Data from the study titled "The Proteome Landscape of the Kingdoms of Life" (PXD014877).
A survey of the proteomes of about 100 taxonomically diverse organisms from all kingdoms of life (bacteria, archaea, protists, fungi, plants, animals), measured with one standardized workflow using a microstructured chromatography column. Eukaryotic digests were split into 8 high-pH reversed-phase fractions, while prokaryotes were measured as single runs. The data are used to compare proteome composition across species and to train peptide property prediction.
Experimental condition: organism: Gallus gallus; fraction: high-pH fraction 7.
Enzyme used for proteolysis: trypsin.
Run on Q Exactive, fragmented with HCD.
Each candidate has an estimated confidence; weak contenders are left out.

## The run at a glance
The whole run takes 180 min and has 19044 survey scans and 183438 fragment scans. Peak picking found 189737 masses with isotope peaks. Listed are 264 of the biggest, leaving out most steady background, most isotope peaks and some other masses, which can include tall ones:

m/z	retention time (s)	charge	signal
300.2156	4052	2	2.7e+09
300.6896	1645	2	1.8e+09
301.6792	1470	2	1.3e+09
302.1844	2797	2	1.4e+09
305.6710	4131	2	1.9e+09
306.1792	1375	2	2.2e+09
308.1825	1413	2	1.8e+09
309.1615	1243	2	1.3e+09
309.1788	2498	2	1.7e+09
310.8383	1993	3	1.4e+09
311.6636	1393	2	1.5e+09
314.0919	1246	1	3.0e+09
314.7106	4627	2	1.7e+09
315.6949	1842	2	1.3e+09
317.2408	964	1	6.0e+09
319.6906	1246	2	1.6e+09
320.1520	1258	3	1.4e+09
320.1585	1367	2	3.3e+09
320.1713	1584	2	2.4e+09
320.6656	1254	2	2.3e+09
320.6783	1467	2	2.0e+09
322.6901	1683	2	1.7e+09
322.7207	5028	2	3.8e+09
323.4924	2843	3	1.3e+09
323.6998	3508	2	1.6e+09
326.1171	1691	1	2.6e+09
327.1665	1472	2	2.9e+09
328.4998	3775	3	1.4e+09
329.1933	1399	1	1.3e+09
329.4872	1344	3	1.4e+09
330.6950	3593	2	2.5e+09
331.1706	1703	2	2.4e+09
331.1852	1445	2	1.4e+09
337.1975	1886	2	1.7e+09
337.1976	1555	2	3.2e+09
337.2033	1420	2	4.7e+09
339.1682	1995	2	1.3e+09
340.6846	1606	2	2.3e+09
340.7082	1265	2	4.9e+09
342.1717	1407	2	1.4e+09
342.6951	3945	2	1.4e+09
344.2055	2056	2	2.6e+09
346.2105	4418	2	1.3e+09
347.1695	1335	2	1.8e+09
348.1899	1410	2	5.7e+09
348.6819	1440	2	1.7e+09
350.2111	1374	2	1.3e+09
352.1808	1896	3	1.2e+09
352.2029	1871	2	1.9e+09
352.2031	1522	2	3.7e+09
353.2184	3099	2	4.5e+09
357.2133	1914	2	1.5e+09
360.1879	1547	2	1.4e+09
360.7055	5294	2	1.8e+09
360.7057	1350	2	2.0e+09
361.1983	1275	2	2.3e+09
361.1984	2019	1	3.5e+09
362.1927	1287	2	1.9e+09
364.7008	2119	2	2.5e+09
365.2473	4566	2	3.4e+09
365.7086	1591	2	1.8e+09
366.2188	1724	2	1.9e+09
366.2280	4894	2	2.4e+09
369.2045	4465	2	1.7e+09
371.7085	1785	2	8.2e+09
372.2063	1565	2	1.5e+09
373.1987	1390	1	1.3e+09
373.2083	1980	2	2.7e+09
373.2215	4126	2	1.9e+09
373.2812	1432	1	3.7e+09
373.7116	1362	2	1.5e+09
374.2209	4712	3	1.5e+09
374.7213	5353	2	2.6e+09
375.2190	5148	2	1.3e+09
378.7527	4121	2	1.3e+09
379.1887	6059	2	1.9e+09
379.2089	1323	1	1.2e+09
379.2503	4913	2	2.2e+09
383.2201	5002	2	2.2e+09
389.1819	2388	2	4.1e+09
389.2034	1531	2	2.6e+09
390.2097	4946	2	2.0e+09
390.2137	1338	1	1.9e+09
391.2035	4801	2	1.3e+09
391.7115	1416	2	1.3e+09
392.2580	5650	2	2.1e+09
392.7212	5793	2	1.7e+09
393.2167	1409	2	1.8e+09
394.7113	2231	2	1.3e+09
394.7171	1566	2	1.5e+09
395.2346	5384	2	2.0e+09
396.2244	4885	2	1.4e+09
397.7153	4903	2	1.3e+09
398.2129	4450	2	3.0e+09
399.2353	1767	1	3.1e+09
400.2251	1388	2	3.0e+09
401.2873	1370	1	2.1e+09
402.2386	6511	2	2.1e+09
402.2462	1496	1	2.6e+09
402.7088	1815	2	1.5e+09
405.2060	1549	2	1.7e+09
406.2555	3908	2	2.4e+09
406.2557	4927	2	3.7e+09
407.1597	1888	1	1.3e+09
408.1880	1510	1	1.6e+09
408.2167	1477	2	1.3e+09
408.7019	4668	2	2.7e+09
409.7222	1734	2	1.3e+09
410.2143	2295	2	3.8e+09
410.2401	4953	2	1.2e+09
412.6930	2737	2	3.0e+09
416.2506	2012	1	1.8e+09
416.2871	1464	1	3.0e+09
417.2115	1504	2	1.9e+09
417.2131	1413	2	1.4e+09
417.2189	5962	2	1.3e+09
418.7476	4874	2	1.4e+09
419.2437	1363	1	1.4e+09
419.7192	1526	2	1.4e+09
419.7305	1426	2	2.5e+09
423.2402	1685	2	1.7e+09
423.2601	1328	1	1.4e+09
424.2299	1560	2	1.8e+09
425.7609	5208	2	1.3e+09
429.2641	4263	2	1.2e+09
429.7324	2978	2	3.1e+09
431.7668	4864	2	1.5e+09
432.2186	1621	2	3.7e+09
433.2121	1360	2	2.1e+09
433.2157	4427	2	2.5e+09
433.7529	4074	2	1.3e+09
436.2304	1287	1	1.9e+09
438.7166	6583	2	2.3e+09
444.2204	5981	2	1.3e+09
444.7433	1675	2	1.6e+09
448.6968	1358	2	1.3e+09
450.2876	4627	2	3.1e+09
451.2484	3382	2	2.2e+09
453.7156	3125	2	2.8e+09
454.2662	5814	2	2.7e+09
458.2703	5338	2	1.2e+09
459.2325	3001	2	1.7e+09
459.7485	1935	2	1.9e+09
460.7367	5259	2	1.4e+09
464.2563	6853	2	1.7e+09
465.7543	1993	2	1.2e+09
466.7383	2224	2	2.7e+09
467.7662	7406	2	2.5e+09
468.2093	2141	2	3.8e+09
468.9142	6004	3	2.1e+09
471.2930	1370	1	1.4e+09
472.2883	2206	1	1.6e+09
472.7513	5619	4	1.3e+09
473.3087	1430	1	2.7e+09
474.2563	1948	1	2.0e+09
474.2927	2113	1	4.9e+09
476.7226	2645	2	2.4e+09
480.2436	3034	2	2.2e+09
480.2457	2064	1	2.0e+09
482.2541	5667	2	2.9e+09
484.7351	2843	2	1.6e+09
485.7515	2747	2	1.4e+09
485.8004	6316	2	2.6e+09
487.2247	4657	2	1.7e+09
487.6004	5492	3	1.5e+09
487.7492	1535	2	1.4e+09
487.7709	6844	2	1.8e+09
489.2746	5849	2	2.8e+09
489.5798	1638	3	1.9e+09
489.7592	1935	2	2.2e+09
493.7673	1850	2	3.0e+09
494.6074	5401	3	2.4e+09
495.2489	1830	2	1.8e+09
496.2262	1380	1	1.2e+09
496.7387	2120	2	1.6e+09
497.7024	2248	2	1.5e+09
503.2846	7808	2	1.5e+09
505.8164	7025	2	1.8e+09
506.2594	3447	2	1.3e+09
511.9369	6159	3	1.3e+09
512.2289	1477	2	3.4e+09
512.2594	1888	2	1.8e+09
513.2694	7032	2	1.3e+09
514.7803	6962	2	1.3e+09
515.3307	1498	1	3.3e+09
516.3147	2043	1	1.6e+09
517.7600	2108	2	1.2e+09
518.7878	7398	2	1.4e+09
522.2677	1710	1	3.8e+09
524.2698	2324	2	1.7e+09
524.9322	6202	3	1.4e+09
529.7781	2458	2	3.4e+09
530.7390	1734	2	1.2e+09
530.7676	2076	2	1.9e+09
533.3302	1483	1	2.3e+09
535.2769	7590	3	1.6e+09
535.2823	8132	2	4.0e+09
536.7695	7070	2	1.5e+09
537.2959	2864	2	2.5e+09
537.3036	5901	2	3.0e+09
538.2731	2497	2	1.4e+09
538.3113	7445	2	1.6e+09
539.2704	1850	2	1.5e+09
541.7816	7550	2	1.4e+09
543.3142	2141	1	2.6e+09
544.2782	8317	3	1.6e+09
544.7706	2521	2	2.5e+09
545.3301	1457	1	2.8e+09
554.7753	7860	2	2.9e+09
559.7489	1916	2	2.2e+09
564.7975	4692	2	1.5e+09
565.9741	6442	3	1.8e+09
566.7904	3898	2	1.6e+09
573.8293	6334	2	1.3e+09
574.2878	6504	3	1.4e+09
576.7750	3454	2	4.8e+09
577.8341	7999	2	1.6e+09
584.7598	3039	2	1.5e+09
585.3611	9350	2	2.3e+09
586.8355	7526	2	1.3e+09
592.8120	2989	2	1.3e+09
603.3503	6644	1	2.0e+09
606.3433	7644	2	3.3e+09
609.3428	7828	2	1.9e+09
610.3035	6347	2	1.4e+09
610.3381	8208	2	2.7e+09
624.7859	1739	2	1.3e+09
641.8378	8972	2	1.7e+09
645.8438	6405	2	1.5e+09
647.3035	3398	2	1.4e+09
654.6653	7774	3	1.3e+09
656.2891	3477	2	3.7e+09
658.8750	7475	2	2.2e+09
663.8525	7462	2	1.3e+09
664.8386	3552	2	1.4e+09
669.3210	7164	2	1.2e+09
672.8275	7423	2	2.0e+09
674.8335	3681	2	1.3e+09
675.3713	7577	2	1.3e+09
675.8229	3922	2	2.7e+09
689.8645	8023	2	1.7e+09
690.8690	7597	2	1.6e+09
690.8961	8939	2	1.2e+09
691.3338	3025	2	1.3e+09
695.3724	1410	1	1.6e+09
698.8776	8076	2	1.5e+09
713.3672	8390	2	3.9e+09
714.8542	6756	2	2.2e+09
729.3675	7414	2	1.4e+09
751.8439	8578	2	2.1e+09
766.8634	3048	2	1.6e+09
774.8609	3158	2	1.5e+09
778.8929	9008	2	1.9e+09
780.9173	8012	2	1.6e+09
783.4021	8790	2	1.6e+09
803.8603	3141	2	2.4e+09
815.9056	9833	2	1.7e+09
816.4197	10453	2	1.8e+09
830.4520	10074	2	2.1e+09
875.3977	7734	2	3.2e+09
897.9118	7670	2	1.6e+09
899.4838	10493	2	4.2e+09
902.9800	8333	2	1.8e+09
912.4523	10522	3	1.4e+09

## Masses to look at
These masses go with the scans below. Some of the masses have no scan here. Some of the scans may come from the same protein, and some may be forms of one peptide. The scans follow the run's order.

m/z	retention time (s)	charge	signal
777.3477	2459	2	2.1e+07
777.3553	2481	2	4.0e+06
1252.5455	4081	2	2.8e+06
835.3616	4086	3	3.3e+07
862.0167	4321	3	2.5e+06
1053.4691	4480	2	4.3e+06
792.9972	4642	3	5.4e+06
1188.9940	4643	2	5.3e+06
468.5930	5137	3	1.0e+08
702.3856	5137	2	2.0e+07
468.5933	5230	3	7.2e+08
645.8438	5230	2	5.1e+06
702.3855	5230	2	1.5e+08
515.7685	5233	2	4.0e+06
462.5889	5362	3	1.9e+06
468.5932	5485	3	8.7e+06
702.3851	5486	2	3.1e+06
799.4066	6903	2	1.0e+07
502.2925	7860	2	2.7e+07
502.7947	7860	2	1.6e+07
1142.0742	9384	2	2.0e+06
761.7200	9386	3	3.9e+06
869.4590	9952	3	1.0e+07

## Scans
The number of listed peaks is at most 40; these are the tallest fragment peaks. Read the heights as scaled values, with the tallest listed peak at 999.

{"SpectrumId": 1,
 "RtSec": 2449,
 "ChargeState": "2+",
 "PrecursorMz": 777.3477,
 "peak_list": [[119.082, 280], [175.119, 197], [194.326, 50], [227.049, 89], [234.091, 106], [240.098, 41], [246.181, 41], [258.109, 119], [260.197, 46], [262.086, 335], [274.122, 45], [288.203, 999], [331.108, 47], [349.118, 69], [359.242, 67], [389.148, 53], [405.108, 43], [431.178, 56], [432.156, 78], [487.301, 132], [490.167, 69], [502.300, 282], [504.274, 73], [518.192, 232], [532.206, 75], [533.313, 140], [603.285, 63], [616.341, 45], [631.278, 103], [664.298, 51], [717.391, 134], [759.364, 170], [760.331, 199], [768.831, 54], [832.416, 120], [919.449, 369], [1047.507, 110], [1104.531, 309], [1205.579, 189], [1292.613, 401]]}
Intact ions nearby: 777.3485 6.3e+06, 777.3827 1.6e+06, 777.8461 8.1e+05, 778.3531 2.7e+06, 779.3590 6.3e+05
Annotated peaks:
  175.119 y1
  234.091 a2
  240.098 int(EGA-H2O)
  258.109 int(EGA)
  262.086 b2
  288.203 y2
  331.108 b3-H2O
  349.118 b3
  359.242 y3
  432.156 b4-H2O
  487.301 y5
  616.341 y6
  717.391 y7
  768.831 precursor-NH3++
  832.416 y8
  919.449 y9
  1047.507 y10
  1104.531 y11
  1205.579 y12
  1292.613 y13
Peptide matches:
1. TC[Carbamidomethyl]STGQSDTEGAALR, probability 99%
Protein: Rho GTPase activating protein 45 (ARHGAP45, A0A8V1ABJ6)

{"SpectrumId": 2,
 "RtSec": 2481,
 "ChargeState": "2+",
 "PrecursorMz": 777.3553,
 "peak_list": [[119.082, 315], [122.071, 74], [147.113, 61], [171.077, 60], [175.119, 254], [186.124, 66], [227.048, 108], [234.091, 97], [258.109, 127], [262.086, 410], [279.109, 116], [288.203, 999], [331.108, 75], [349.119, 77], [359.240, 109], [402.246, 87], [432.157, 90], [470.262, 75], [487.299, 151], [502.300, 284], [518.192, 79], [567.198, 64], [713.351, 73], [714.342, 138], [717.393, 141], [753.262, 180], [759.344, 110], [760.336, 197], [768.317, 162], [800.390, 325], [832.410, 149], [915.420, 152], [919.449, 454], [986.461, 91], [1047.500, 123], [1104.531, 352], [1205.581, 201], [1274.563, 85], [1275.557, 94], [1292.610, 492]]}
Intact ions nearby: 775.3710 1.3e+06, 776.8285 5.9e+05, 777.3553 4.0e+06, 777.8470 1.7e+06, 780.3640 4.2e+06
Same precursor as scan 1. Recurring here: scan 1's y5, y7, y8, y9, y10, y11, y12 and y13.
Annotated peaks:
  175.119 y1
  234.091 a2
  258.109 int(EGA)
  262.086 b2
  288.203 y2
  331.108 b3-H2O
  349.119 b3
  359.240 y3
  432.157 b4-H2O
  487.299 y5
  717.393 y7
  832.410 y8
  919.449 y9
  1047.500 y10
  1104.531 y11
  1205.581 y12
  1292.610 y13
Peptide matches:
1. TC[Carbamidomethyl]STGQSDTEGAALR, probability 90%
Protein: Rho GTPase activating protein 45 (ARHGAP45, A0A8V1ABJ6)

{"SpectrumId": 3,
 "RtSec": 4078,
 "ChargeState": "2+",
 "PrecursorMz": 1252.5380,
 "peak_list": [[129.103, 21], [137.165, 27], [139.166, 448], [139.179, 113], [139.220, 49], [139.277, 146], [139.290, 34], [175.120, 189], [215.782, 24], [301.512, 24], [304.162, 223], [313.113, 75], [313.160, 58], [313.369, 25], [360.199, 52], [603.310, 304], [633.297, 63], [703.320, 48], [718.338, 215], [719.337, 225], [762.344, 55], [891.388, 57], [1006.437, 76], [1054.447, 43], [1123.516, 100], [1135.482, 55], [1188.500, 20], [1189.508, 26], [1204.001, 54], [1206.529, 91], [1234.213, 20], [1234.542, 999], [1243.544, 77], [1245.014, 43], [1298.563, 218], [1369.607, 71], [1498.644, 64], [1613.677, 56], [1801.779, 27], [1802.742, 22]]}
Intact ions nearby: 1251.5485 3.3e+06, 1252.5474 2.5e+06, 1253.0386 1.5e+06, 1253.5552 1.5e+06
Annotated peaks:
  175.120 y1
  360.199 y3
  633.297 y6
  703.320 b6
  762.344 y7
  891.388 b8
  1006.437 b9
  1054.447 y9
  1135.482 b10
  1188.500 y21++
  1189.508 b11-NH3
  1206.529 b11
  1243.544 precursor-H2O++
  1298.563 y11
  1369.607 y12
  1498.644 y13
  1613.677 b14
  1801.779 y16
Peptide matches:
1. KQESETSTDEAPFYEEGSEGQR, probability 99%
Protein: Rho GTPase activating protein 45 (ARHGAP45, A0A8V1ABJ6)

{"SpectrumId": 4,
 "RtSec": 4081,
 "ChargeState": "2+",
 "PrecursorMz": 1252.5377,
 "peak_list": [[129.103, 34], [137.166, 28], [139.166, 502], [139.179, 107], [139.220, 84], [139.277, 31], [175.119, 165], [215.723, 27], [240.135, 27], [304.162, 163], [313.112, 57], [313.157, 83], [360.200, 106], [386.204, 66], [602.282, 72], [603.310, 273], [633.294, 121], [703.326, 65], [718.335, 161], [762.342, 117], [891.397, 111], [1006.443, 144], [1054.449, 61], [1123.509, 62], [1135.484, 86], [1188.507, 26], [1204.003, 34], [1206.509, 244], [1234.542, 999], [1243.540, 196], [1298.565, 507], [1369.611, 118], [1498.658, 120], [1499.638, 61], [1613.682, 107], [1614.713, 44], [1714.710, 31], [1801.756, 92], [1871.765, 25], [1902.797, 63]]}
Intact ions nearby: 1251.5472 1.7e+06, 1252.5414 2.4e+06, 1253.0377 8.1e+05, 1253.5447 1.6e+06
Same precursor as scan 3 and at about the same time. Shared peaks include that scan's y6, y7, y9, y11, y12, y13, y16 and y21++.
Annotated peaks:
  175.119 y1
  240.135 b2-NH3
  360.200 y3
  386.204 b3
  602.282 b5
  633.294 y6
  703.326 b6
  762.342 y7
  891.397 b8
  1006.443 b9
  1054.449 y9
  1135.484 b10
  1188.507 y21++
  1206.509 b11
  1243.540 precursor-H2O++
  1298.565 y11
  1369.611 y12
  1498.658 y13
  1613.682 b14
  1714.710 y15
  1801.756 y16
  1871.765 b16
  1902.797 y17
Peptide matches:
1. KQESETSTDEAPFYEEGSEGQR, probability 99%
Protein: Rho GTPase activating protein 45 (ARHGAP45, A0A8V1ABJ6)

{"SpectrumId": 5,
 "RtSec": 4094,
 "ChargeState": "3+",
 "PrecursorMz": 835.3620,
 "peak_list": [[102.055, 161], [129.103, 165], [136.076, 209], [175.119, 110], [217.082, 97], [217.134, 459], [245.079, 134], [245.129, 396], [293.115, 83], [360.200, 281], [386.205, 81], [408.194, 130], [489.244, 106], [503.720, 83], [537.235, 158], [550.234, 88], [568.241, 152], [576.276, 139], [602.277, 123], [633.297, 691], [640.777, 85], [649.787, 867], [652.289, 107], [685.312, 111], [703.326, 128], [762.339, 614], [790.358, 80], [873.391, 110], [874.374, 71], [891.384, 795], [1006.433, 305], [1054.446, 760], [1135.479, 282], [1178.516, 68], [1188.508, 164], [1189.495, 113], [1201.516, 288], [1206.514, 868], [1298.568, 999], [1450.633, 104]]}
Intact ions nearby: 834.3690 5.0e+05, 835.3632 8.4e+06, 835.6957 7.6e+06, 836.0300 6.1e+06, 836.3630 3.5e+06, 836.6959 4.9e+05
Same neutral mass as scan 3, at another charge and at about the same time. Shared peaks include scan 3's b10, b11, y1, y3, y6, y7, y9 and y11.
Annotated peaks:
  102.055 imm E
  136.076 imm Y
  175.119 y1
  217.082 int(ES)
  217.134 int(PF-CO)
  245.079 int(DE)
  245.129 int(PF)
  293.115 int(YE)
  360.200 y3
  386.205 b3
  408.194 int(PFY)
  489.244 y4
  503.720 b9++
  537.235 int(PFYE)
  568.241 b10++
  576.276 y5
  602.277 b5
  633.297 y6
  640.777 y11-H2O++
  649.787 y11++
  652.289 b12++
  685.312 y12++
  703.326 b6
  762.339 y7
  790.358 b7
  873.391 b8-H2O
  874.374 b8-NH3
  891.384 y8
  1006.433 b9
  1054.446 y9
  1135.479 b10
  1178.516 a11
  1189.495 b11-NH3
  1201.516 y10
  1206.514 b11
  1298.568 y11
  1450.633 b13
Peptide matches:
1. KQESETSTDEAPFYEEGSEGQR, probability 99%
Protein: Rho GTPase activating protein 45 (ARHGAP45, A0A8V1ABJ6)

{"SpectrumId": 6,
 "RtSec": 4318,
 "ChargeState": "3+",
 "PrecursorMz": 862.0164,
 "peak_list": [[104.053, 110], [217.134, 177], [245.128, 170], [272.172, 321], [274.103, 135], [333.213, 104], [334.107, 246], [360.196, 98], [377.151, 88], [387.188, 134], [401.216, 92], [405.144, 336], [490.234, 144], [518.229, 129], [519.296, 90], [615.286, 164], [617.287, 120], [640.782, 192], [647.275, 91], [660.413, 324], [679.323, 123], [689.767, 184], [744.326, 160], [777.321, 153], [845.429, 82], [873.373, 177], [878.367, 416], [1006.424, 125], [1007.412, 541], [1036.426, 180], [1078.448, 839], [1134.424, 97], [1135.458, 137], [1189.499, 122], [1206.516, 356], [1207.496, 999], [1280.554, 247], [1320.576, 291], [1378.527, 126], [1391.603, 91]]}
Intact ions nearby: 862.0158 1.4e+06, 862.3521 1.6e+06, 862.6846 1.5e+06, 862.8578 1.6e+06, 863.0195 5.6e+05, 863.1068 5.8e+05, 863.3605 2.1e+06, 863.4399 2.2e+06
Compared with scan 5, this peptide measures about 79.96 Da heavier. Recurring here: that scan's b9, b10, b11 and y3. Moved by the same mass, divided by the ion's charge: scan 5's y9 to 1134.424, y11 to 1378.527, y11++ to 689.767.
Annotated peaks:
  245.128 y4++
  360.196 y3
  615.286 y6-H3PO4
  640.782 y11-H3PO4++
  689.767 y11++
  744.326 y7-H3PO4
  873.373 y8-H3PO4
  1006.424 b9
  1007.412 y18-H3PO4++
  1036.426 y9-H3PO4
  1134.424 y9
  1135.458 b10
  1189.499 b11-NH3
  1206.516 b11
  1280.554 y11-H3PO4
  1378.527 y11
Peptide matches:
1. KQESETSTDEAPFYEEGS[Phospho]EGQR, probability 85%
Protein: Rho GTPase activating protein 45 (ARHGAP45, A0A8V1ABJ6)

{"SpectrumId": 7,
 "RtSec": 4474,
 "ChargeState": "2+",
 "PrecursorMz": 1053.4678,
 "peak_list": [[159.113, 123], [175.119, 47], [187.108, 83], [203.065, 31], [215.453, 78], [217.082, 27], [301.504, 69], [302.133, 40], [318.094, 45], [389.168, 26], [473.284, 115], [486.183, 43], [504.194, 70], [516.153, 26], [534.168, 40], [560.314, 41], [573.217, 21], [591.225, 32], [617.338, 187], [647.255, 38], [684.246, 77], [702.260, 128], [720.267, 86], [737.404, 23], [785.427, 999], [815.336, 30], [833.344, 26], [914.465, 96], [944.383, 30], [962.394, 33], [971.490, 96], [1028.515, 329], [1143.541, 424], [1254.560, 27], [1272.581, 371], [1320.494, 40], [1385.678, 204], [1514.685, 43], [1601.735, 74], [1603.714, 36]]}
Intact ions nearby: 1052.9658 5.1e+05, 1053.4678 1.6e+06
Annotated peaks:
  159.113 a2
  175.119 y1
  187.108 b2
  203.065 int(DS)
  217.082 int(SE)
  302.133 b3
  318.094 int(DSD)
  389.168 b4
  473.284 y4
  486.183 b5-H2O
  504.194 b5
  560.314 y5
  573.217 b6-H2O
  591.225 b6
  617.338 y6
  702.260 b7-H2O
  720.267 b7
  785.427 y8
  815.336 b8-H2O
  833.344 b8
  914.465 y9
  944.383 b9-H2O
  962.394 b9
  971.490 y10
  1028.515 y11
  1143.541 y12
  1254.560 y13-H2O
  1272.581 y13
  1320.494 b13
  1385.678 y14
  1601.735 y16
Peptide matches:
1. SVDSDSELEDGGEPAGSGQLR selected as M+1, probability 99%
Protein: Rho GTPase activating protein 45 (ARHGAP45, A0A8V1ABJ6)

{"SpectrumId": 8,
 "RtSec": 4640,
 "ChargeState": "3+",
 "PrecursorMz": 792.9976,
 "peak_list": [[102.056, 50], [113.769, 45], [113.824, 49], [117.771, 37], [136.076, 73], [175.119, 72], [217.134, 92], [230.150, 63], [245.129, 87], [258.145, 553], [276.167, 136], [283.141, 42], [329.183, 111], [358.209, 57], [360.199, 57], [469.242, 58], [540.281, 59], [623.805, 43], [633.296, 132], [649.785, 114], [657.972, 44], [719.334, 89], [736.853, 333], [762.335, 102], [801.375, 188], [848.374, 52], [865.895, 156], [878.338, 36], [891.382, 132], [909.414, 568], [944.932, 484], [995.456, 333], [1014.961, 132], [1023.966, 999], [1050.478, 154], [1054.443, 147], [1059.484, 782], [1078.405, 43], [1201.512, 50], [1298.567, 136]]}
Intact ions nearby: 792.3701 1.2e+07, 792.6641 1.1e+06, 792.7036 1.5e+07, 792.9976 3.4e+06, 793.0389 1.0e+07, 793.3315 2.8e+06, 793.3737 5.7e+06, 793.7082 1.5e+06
Annotated peaks:
  102.056 imm E
  136.076 imm Y
  175.119 y1
  360.199 y3
  633.296 y6
  649.785 y11++
  762.335 y7
  878.338 b8
  891.382 y8
  1054.443 y9
  1201.512 y10
  1298.567 y11
Peptide matches:
1. QESETSTDEAPFYEEGSEGQR selected as M+1, probability 99%
Protein: Rho GTPase activating protein 45 (ARHGAP45, A0A8V1ABJ6)

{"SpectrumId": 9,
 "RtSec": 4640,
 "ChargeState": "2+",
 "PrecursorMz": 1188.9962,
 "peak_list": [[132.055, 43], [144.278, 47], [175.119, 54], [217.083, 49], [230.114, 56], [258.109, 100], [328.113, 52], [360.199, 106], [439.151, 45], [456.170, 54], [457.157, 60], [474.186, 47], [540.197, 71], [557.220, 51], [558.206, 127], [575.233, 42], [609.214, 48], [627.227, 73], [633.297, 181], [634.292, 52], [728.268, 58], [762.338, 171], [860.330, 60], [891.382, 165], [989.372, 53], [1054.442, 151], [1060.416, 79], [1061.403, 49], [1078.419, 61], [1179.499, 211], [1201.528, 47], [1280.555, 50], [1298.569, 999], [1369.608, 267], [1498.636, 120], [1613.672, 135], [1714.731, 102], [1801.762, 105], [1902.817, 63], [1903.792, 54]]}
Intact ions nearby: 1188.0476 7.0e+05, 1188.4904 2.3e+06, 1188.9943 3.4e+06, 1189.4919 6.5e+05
Annotated peaks:
  175.119 y1
  217.083 int(ES)
  230.114 a2
  258.109 b2
  328.113 b3-NH3
  360.199 y3
  456.170 b4-H2O
  457.157 b4-NH3
  474.186 b4
  557.220 b5-H2O
  558.206 b5-NH3
  575.233 b5
  633.297 y6
  762.338 y7
  860.330 b8-H2O
  891.382 y8
  989.372 b9-H2O
  1054.442 y9
  1060.416 b10-H2O
  1061.403 b10-NH3
  1078.419 b10
  1179.499 precursor-H2O++
  1201.528 y10
  1280.555 y11-H2O
  1298.569 y11
  1369.608 y12
  1498.636 y13
  1613.672 y14
  1714.731 y15
  1801.762 y16
  1902.817 y17
Peptide matches:
1. QESETSTDEAPFYEEGSEGQR selected as M+1, probability 99%
Protein: Rho GTPase activating protein 45 (ARHGAP45, A0A8V1ABJ6)

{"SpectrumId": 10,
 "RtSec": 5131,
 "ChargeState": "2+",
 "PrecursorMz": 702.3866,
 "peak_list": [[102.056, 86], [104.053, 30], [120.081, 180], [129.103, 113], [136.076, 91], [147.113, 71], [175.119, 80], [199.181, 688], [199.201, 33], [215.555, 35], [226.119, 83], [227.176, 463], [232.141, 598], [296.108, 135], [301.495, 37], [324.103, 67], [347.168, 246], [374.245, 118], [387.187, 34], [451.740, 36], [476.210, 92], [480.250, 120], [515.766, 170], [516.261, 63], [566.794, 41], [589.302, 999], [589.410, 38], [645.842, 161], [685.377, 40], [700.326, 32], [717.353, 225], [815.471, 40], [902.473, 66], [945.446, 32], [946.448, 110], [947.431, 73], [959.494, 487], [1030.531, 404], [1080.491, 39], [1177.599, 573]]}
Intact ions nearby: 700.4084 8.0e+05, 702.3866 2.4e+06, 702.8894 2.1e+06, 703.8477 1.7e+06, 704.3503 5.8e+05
Annotated peaks:
  102.056 imm E
  120.081 imm F
  175.119 y1
  199.181 a2
  227.176 b2
  232.141 y2
  347.168 y3
  374.245 b3
  451.740 y8++
  476.210 y4
  515.766 y9++
  645.842 y11++
  700.326 y6-NH3
  717.353 y6
  815.471 b7
  902.473 y8
  1030.531 y9
  1177.599 y10
Peptide matches:
1. LIFQGKQLEDGR, probability 99%
Protein: Ubiquitin-like domain-containing protein (A0A3B6ESZ2, Triticum aestivum)

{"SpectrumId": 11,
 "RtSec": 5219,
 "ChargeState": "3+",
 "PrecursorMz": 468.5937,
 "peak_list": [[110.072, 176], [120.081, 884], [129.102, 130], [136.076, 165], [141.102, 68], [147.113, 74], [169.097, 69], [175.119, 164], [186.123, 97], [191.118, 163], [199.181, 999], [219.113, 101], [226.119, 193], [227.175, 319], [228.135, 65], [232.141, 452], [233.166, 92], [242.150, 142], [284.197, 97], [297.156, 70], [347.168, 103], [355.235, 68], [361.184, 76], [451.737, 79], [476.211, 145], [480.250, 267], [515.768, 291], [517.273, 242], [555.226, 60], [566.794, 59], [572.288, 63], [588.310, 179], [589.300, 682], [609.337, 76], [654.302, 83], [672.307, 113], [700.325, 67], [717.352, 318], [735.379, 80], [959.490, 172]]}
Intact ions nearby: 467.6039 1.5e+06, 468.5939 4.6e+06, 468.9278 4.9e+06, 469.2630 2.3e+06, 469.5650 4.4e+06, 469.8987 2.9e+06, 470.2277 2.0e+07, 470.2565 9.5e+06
Same neutral mass as scan 10, at another charge. Recurring here: that scan's b2, y1, y2, y3, y4, y6, y8++ and y9++.
Annotated peaks:
  120.081 imm F
  175.119 y1
  186.123 int(GK)
  199.181 a2
  227.175 b2
  232.141 y2
  242.150 int(QL)
  347.168 y3
  451.737 y8++
  476.211 y4
  515.768 y9++
  589.300 y5
  700.325 y6-NH3
  717.352 y6
Peptide matches:
1. LIFQGKQLEDGR, probability 99%
Protein: Ubiquitin-like domain-containing protein (A0A3B6ESZ2, Triticum aestivum)

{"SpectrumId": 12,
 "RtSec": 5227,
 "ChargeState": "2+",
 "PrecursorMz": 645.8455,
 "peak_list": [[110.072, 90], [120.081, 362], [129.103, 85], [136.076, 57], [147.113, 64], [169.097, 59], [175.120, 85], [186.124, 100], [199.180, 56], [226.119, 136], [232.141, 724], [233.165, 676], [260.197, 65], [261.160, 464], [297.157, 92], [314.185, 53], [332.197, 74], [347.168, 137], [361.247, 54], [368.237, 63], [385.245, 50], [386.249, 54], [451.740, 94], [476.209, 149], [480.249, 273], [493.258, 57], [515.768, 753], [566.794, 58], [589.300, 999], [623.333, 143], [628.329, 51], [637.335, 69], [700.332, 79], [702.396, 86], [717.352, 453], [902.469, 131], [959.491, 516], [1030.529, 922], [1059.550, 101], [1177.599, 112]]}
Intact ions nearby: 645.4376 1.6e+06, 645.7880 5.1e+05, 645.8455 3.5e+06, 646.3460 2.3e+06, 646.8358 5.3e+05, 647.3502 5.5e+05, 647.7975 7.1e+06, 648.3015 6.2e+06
Compared with scan 10, the neutral mass is about 113.08 Da lighter. Recurring here: that scan's y3, y4, y6, y8, y8++, y9, y9++ and y10. Moved by the same mass: scan 10's b3 to 261.160 (b2 here), b7 to 702.396 (b6 here).
Annotated peaks:
  120.081 imm F
  175.120 y1
  186.124 int(GK)
  232.141 y2
  233.165 a2
  261.160 b2
  314.185 int(QGK)
  347.168 y3
  451.740 y8++
  476.209 y4
  515.768 y9++
  589.300 y5
  637.335 precursor-NH3++
  700.332 y6-NH3
  702.396 b6
  717.352 y6
  902.469 y8
  1030.529 y9
  1059.550 b9
  1177.599 y10
Peptide matches:
1. IFQGKQLEDGR, probability 99%
Protein: Ubiquitin-like domain-containing protein (A0A3B6ESZ2, Triticum aestivum)

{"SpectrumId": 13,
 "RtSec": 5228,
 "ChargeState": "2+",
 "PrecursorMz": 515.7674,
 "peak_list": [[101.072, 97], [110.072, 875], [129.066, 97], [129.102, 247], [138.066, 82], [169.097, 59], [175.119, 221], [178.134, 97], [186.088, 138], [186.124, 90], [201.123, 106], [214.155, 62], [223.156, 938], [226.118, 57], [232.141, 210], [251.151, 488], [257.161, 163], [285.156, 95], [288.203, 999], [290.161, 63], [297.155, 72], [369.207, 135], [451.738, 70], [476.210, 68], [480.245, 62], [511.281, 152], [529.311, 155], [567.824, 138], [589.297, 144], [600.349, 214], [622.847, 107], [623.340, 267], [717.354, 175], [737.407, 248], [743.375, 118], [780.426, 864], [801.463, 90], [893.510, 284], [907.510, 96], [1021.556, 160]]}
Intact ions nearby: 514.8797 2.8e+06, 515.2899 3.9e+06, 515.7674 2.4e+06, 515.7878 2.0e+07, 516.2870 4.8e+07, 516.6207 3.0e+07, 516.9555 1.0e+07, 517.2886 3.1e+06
Relative to scan 12, this peptide measures about 260.16 Da lighter. The peaks in common include that scan's y1, y2, y4, y5, y6 and y8++.
Annotated peaks:
  101.072 a1
  175.119 y1
  186.088 b2
  232.141 y2
  297.155 b3-NH3
  451.738 y8++
  476.210 y4
  589.297 y5
  717.354 y6
Peptide matches:
1. QGKQLEDGR, probability 90%
Protein: Ubiquitin-like domain-containing protein (A0A3B6ESZ2, Triticum aestivum)

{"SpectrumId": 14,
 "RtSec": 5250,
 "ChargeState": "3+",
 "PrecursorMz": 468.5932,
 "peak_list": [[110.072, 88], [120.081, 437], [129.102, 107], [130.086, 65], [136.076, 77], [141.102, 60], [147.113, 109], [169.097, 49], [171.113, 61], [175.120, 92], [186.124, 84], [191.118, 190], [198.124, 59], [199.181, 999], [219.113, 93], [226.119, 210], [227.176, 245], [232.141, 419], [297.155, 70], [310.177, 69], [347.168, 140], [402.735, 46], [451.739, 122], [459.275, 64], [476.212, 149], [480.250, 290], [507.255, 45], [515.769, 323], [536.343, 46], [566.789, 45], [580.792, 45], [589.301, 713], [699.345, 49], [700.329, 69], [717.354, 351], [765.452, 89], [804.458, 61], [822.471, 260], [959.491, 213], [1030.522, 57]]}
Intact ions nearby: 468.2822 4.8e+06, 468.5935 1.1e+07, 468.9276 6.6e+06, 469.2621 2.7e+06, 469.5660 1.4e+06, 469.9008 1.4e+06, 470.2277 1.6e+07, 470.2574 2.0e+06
Same neutral mass as scan 10, at another charge, but 2 min later. Recurring here: scan 10's y1, y2, y3, y4, y6, y8++, y9 and y9++.
Annotated peaks:
  120.081 imm F
  175.120 y1
  186.124 int(GK)
  199.181 a2
  227.176 b2
  232.141 y2
  347.168 y3
  451.739 y8++
  476.212 y4
  507.255 y9-NH3++
  515.769 y9++
  580.792 y10-NH3++
  589.301 y5
  699.345 y6-H2O
  700.329 y6-NH3
  717.354 y6
  1030.522 y9
Peptide matches:
1. LIFQGKQLEDGR, probability 99%
Protein: Ubiquitin-like domain-containing protein (A0A3B6ESZ2, Triticum aestivum)

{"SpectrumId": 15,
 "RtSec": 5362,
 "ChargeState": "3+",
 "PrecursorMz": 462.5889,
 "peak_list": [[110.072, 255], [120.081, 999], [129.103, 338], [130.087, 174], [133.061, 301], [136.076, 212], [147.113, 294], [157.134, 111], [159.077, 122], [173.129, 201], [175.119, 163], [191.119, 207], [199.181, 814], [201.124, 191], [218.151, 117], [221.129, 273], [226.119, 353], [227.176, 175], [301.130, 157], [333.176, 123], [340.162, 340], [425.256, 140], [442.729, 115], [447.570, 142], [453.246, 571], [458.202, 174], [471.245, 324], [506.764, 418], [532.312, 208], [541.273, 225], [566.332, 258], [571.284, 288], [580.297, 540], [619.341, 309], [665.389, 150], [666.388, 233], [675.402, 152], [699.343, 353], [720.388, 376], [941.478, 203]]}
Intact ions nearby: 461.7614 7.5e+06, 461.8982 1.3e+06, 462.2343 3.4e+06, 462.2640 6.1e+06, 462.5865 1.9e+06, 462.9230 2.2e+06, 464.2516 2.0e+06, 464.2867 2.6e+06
Compared with scan 14, the neutral mass is about 18.01 Da lighter. Shared peaks include that scan's b2 and y1. Moved by the same mass, divided by the ion's charge: scan 14's y4 to 458.202, y5 to 571.284, y6 to 699.343, y8++ to 442.729, y9++ to 506.764.
Annotated peaks:
  120.081 imm F
  175.119 y1
  199.181 a2
  227.176 b2
  442.729 y8++
  458.202 y4
  506.764 y9++
  571.284 y5
  580.297 y10++
  699.343 y6
Peptide matches:
1. LIFQGKQLED[Dehydrated]GR, probability 65%
2. LIFQGKQLE[Dehydrated]DGR, probability 20%
Same sequence; the site is what is uncertain.
Protein: Ubiquitin-like domain-containing protein (A0A3B6ESZ2, Triticum aestivum)

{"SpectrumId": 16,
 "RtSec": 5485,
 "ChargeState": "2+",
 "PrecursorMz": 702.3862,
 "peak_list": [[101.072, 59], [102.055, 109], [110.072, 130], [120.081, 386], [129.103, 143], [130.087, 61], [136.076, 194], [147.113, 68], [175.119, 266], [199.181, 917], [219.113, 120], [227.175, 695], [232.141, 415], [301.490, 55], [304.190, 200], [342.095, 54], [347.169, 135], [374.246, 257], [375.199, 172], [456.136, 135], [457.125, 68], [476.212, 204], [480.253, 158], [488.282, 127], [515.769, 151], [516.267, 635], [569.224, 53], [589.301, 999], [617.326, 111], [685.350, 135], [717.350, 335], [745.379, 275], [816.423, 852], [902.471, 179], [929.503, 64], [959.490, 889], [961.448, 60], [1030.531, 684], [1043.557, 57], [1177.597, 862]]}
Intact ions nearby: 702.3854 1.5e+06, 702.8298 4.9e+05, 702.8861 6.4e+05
The same neutral mass as scan 14, in a different charge state, but 4 min later. Shared peaks include scan 14's y1, y2, y3, y4, y5, y6, y9 and y9++.
Annotated peaks:
  101.072 imm Q
  102.055 imm E
  120.081 imm F
  175.119 y1
  199.181 a2
  227.175 b2
  232.141 y2
  347.169 y3
  374.246 b3
  476.212 y4
  515.769 y9++
  589.301 y5
  717.350 y6
  902.471 y8
  1030.531 y9
  1177.597 y10
Peptide matches:
1. LIFQGKQLEDGR, probability 99%
Protein: Ubiquitin-like domain-containing protein (A0A3B6ESZ2, Triticum aestivum)

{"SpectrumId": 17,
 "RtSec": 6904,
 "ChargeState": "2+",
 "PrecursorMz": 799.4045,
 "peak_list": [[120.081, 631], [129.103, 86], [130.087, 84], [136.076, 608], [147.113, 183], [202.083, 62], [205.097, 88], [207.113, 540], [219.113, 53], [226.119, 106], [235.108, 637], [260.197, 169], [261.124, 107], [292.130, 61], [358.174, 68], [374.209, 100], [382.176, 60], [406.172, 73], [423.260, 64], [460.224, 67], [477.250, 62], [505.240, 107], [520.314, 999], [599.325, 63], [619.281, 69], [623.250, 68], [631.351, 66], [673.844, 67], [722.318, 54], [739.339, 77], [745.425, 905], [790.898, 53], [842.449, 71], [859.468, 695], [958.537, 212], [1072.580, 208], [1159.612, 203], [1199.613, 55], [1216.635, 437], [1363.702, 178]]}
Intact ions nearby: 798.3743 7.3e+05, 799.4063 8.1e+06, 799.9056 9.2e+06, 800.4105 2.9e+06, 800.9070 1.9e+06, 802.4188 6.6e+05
Annotated peaks:
  120.081 imm F
  129.103 y1-H2O
  130.087 y1-NH3
  136.076 imm Y
  147.113 y1
  202.083 int(SN)
  205.097 int(FG)
  207.113 a2
  219.113 int(AF)
  226.119 int(PQ)
  235.108 b2
  260.197 y2
  261.124 int(PY)
  292.130 int(FGS)
  358.174 int(GSNV)
  374.209 int(PYL)
  382.176 b3
  406.172 int(FGSN)
  423.260 y3
  520.314 y4
  623.250 b6-NH3
  631.351 y5-NH3
  673.844 y12-NH3++
  722.318 b7-NH3
  739.339 b7
  745.425 y6
  790.898 precursor-NH3++
  842.449 y7-NH3
  859.468 y7
  958.537 y8
  1072.580 y9
  1159.612 y10
  1199.613 y11-NH3
  1216.635 y11
  1363.702 y12
Peptide matches:
1. YAFGSNVNPQPYLK, probability 99%
Protein: Transcriptional adapter 1 (TADA1, A0A8V0YER6)

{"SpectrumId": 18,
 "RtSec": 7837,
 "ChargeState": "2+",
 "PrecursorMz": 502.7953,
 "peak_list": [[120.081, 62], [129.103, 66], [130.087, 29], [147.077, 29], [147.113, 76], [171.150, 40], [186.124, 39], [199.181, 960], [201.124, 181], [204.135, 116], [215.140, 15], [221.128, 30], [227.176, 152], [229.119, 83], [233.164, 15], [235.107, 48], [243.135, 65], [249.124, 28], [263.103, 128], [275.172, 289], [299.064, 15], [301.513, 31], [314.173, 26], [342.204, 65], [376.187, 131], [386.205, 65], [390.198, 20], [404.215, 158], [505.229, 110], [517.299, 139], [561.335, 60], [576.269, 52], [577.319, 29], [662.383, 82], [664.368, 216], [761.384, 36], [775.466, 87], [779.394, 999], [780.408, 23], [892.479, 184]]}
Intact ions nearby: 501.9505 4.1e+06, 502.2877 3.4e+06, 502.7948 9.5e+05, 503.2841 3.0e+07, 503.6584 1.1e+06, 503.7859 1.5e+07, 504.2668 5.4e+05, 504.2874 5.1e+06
Annotated peaks:
  201.124 a2
  229.119 b2
  342.204 b3
  561.335 y5
  662.383 y6
  775.466 y7
Peptide matches:
1. DILTSVISR selected as M+1, probability 55%
Protein: Transcriptional adapter 1 (TADA1, A0A8V0YER6), if the peptide is right

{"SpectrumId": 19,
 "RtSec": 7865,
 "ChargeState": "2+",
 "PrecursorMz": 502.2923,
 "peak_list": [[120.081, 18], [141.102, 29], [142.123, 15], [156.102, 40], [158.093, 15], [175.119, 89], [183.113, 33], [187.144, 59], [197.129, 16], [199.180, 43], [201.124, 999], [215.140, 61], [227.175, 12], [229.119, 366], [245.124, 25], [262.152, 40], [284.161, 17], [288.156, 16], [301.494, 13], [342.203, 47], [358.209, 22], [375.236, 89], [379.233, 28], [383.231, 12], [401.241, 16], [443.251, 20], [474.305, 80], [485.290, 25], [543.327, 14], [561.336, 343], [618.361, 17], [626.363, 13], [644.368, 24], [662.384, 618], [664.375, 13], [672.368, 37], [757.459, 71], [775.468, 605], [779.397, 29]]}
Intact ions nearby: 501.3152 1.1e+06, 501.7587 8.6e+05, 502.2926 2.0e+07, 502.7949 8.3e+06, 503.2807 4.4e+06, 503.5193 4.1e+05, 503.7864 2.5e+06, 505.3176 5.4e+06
Annotated peaks:
  158.093 y1-NH3
  175.119 y1
  187.144 int(LT-CO)
  197.129 int(LT-H2O)
  199.180 int(IL-CO)
  201.124 a2
  215.140 int(LT)
  227.175 int(IL)
  229.119 b2
  245.124 y2-NH3
  262.152 y2
  288.156 int(TSV)
  342.203 b3
  358.209 y3-NH3
  375.236 y3
  379.233 y7-H2O++
  401.241 int(LTSV)
  443.251 b4
  474.305 y4
  543.327 y5-H2O
  561.336 y5
  644.368 y6-H2O
  662.384 y6
  757.459 y7-H2O
  775.468 y7
Peptide matches:
1. DILTSVISR, probability 99%
Protein: Transcriptional adapter 1 (TADA1, A0A8V0YER6)

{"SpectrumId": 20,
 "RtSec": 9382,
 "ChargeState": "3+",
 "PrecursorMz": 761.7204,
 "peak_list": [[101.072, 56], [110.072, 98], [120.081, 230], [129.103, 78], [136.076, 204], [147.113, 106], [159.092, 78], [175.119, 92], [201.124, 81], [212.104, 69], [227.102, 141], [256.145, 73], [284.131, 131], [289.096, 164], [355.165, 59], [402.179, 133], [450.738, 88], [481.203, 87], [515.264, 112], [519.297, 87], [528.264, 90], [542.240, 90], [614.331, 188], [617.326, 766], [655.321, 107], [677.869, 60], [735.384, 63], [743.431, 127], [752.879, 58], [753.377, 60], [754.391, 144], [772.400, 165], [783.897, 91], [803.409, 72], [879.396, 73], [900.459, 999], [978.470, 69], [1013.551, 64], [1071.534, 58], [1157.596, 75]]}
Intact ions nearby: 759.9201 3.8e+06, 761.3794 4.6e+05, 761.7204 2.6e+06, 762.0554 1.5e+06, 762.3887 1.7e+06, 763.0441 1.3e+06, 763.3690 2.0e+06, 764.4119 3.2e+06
Annotated peaks:
  101.072 imm Q
  129.103 y1-H2O
  147.113 y1
  159.092 imm W
  201.124 int(SL)
  212.104 int(PGG)
  227.102 int(PE)
  289.096 b2
  402.179 b3
  450.738 y9++
  515.264 b4
  614.331 b5
  617.326 y7
  754.391 b7-H2O
  772.400 b7
  803.409 y8
  900.459 y9
  1013.551 y10
  1157.596 y12
Peptide matches:
1. C[Carbamidomethyl]QILVSAPEGAGSLPWPGGSATK, probability 99%
Protein: Transcriptional adapter 1 (TADA1, A0A8V0YER6)

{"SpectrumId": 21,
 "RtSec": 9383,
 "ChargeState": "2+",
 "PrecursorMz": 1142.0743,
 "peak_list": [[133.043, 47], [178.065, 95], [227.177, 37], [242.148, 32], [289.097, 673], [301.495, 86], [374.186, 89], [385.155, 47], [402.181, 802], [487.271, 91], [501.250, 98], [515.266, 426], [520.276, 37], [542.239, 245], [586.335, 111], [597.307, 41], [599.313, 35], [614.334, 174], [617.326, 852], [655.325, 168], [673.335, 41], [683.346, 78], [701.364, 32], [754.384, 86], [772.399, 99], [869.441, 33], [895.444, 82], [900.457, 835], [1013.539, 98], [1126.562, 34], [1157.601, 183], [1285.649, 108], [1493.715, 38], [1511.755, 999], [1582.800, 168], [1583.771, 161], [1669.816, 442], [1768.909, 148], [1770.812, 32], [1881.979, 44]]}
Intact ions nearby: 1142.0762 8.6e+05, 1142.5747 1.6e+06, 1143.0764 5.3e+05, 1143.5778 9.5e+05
Same neutral mass as scan 20, in a different charge state and at about the same time. Recurring here: that scan's b3, b4, b5, b7, y7, y9, y10 and y12.
Annotated peaks:
  133.043 a1
  227.177 int(IL)
  242.148 int(QI)
  289.097 b2
  374.186 a3
  385.155 b3-NH3
  402.181 b3
  487.271 a4
  515.266 b4
  520.276 y6
  586.335 a5
  597.307 b5-NH3
  599.313 y7-H2O
  614.334 b5
  617.326 y7
  683.346 b6-H2O
  701.364 b6
  754.384 b7-H2O
  772.399 b7
  869.441 b8
  900.457 y9
  1013.539 y10
  1126.562 b11
  1157.601 y12
  1285.649 y14
  1493.715 y16-H2O
  1511.755 y16
  1582.800 y17
  1669.816 y18
  1768.909 y19
  1881.979 y20
Peptide matches:
1. C[Carbamidomethyl]QILVSAPEGAGSLPWPGGSATK, probability 99%
Protein: Transcriptional adapter 1 (TADA1, A0A8V0YER6)

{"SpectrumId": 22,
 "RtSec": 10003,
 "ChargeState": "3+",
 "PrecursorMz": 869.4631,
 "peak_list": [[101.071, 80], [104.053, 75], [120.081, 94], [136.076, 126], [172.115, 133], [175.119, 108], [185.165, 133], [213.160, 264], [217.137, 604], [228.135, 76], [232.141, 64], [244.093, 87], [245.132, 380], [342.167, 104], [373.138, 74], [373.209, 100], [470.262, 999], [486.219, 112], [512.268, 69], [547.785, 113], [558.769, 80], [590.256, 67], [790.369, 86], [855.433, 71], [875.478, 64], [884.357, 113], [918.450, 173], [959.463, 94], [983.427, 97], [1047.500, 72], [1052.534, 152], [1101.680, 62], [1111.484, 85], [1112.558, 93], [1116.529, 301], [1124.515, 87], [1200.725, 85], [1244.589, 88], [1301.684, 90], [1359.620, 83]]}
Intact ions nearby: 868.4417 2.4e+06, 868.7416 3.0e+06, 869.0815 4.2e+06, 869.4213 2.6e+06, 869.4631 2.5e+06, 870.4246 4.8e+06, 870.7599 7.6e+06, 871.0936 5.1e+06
Annotated peaks: none made
Peptide matches: unidentified

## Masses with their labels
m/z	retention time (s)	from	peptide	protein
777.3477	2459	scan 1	TC[Carbamidomethyl]STGQSDTEGAALR	ARHGAP45
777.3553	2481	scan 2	TC[Carbamidomethyl]STGQSDTEGAALR	ARHGAP45
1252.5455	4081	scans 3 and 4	KQESETSTDEAPFYEEGSEGQR	ARHGAP45
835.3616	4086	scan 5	KQESETSTDEAPFYEEGSEGQR	ARHGAP45
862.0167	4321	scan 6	KQESETSTDEAPFYEEGS[Phospho]EGQR	ARHGAP45
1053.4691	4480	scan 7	SVDSDSELEDGGEPAGSGQLR selected as M+1	ARHGAP45
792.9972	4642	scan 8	QESETSTDEAPFYEEGSEGQR selected as M+1	ARHGAP45
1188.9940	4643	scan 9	QESETSTDEAPFYEEGSEGQR selected as M+1	ARHGAP45
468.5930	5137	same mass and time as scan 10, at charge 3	LIFQGKQLEDGR	Ubiquitin-like domain-containing protein (A0A3B6ESZ2)
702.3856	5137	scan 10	LIFQGKQLEDGR	Ubiquitin-like domain-containing protein (A0A3B6ESZ2)
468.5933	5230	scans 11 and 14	LIFQGKQLEDGR	Ubiquitin-like domain-containing protein (A0A3B6ESZ2)
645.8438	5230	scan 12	IFQGKQLEDGR	Ubiquitin-like domain-containing protein (A0A3B6ESZ2)
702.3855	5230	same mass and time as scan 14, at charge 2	LIFQGKQLEDGR	Ubiquitin-like domain-containing protein (A0A3B6ESZ2)
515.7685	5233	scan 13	QGKQLEDGR	Ubiquitin-like domain-containing protein (A0A3B6ESZ2)
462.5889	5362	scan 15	LIFQGKQLED[Dehydrated]GR (site uncertain)	Ubiquitin-like domain-containing protein (A0A3B6ESZ2)
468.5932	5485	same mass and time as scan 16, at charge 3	LIFQGKQLEDGR	Ubiquitin-like domain-containing protein (A0A3B6ESZ2)
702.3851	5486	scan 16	LIFQGKQLEDGR	Ubiquitin-like domain-containing protein (A0A3B6ESZ2)
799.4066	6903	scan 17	YAFGSNVNPQPYLK	TADA1
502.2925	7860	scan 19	DILTSVISR	TADA1
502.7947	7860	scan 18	DILTSVISR selected as M+1 (uncertain)	TADA1, if the peptide is right
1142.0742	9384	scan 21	C[Carbamidomethyl]QILVSAPEGAGSLPWPGGSATK	TADA1
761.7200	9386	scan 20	C[Carbamidomethyl]QILVSAPEGAGSLPWPGGSATK	TADA1
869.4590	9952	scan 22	unlabelled	-

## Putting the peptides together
- Scans 1, 2, 3, 4, 5, 6, 7, 8 and 9: 4 peptides of Rho GTPase activating protein 45 (ARHGAP45, A0A8V1ABJ6). These scans cover residues 1048-1090 and 1093-1107 of its 1127 residues.
- Scans 10, 11, 12, 13, 14, 15 and 16: 3 peptides of Ubiquitin-like domain-containing protein (A0A3B6ESZ2, Triticum aestivum). These scans cover residues 44-55 of its 76 residues.
- Scans 17, 19, 20 and 21: 3 peptides of Transcriptional adapter 1 (TADA1, A0A8V0YER6). These scans cover residues 70-92, 185-193 and 206-219 of its 335 residues. Scan 18 may belong here too.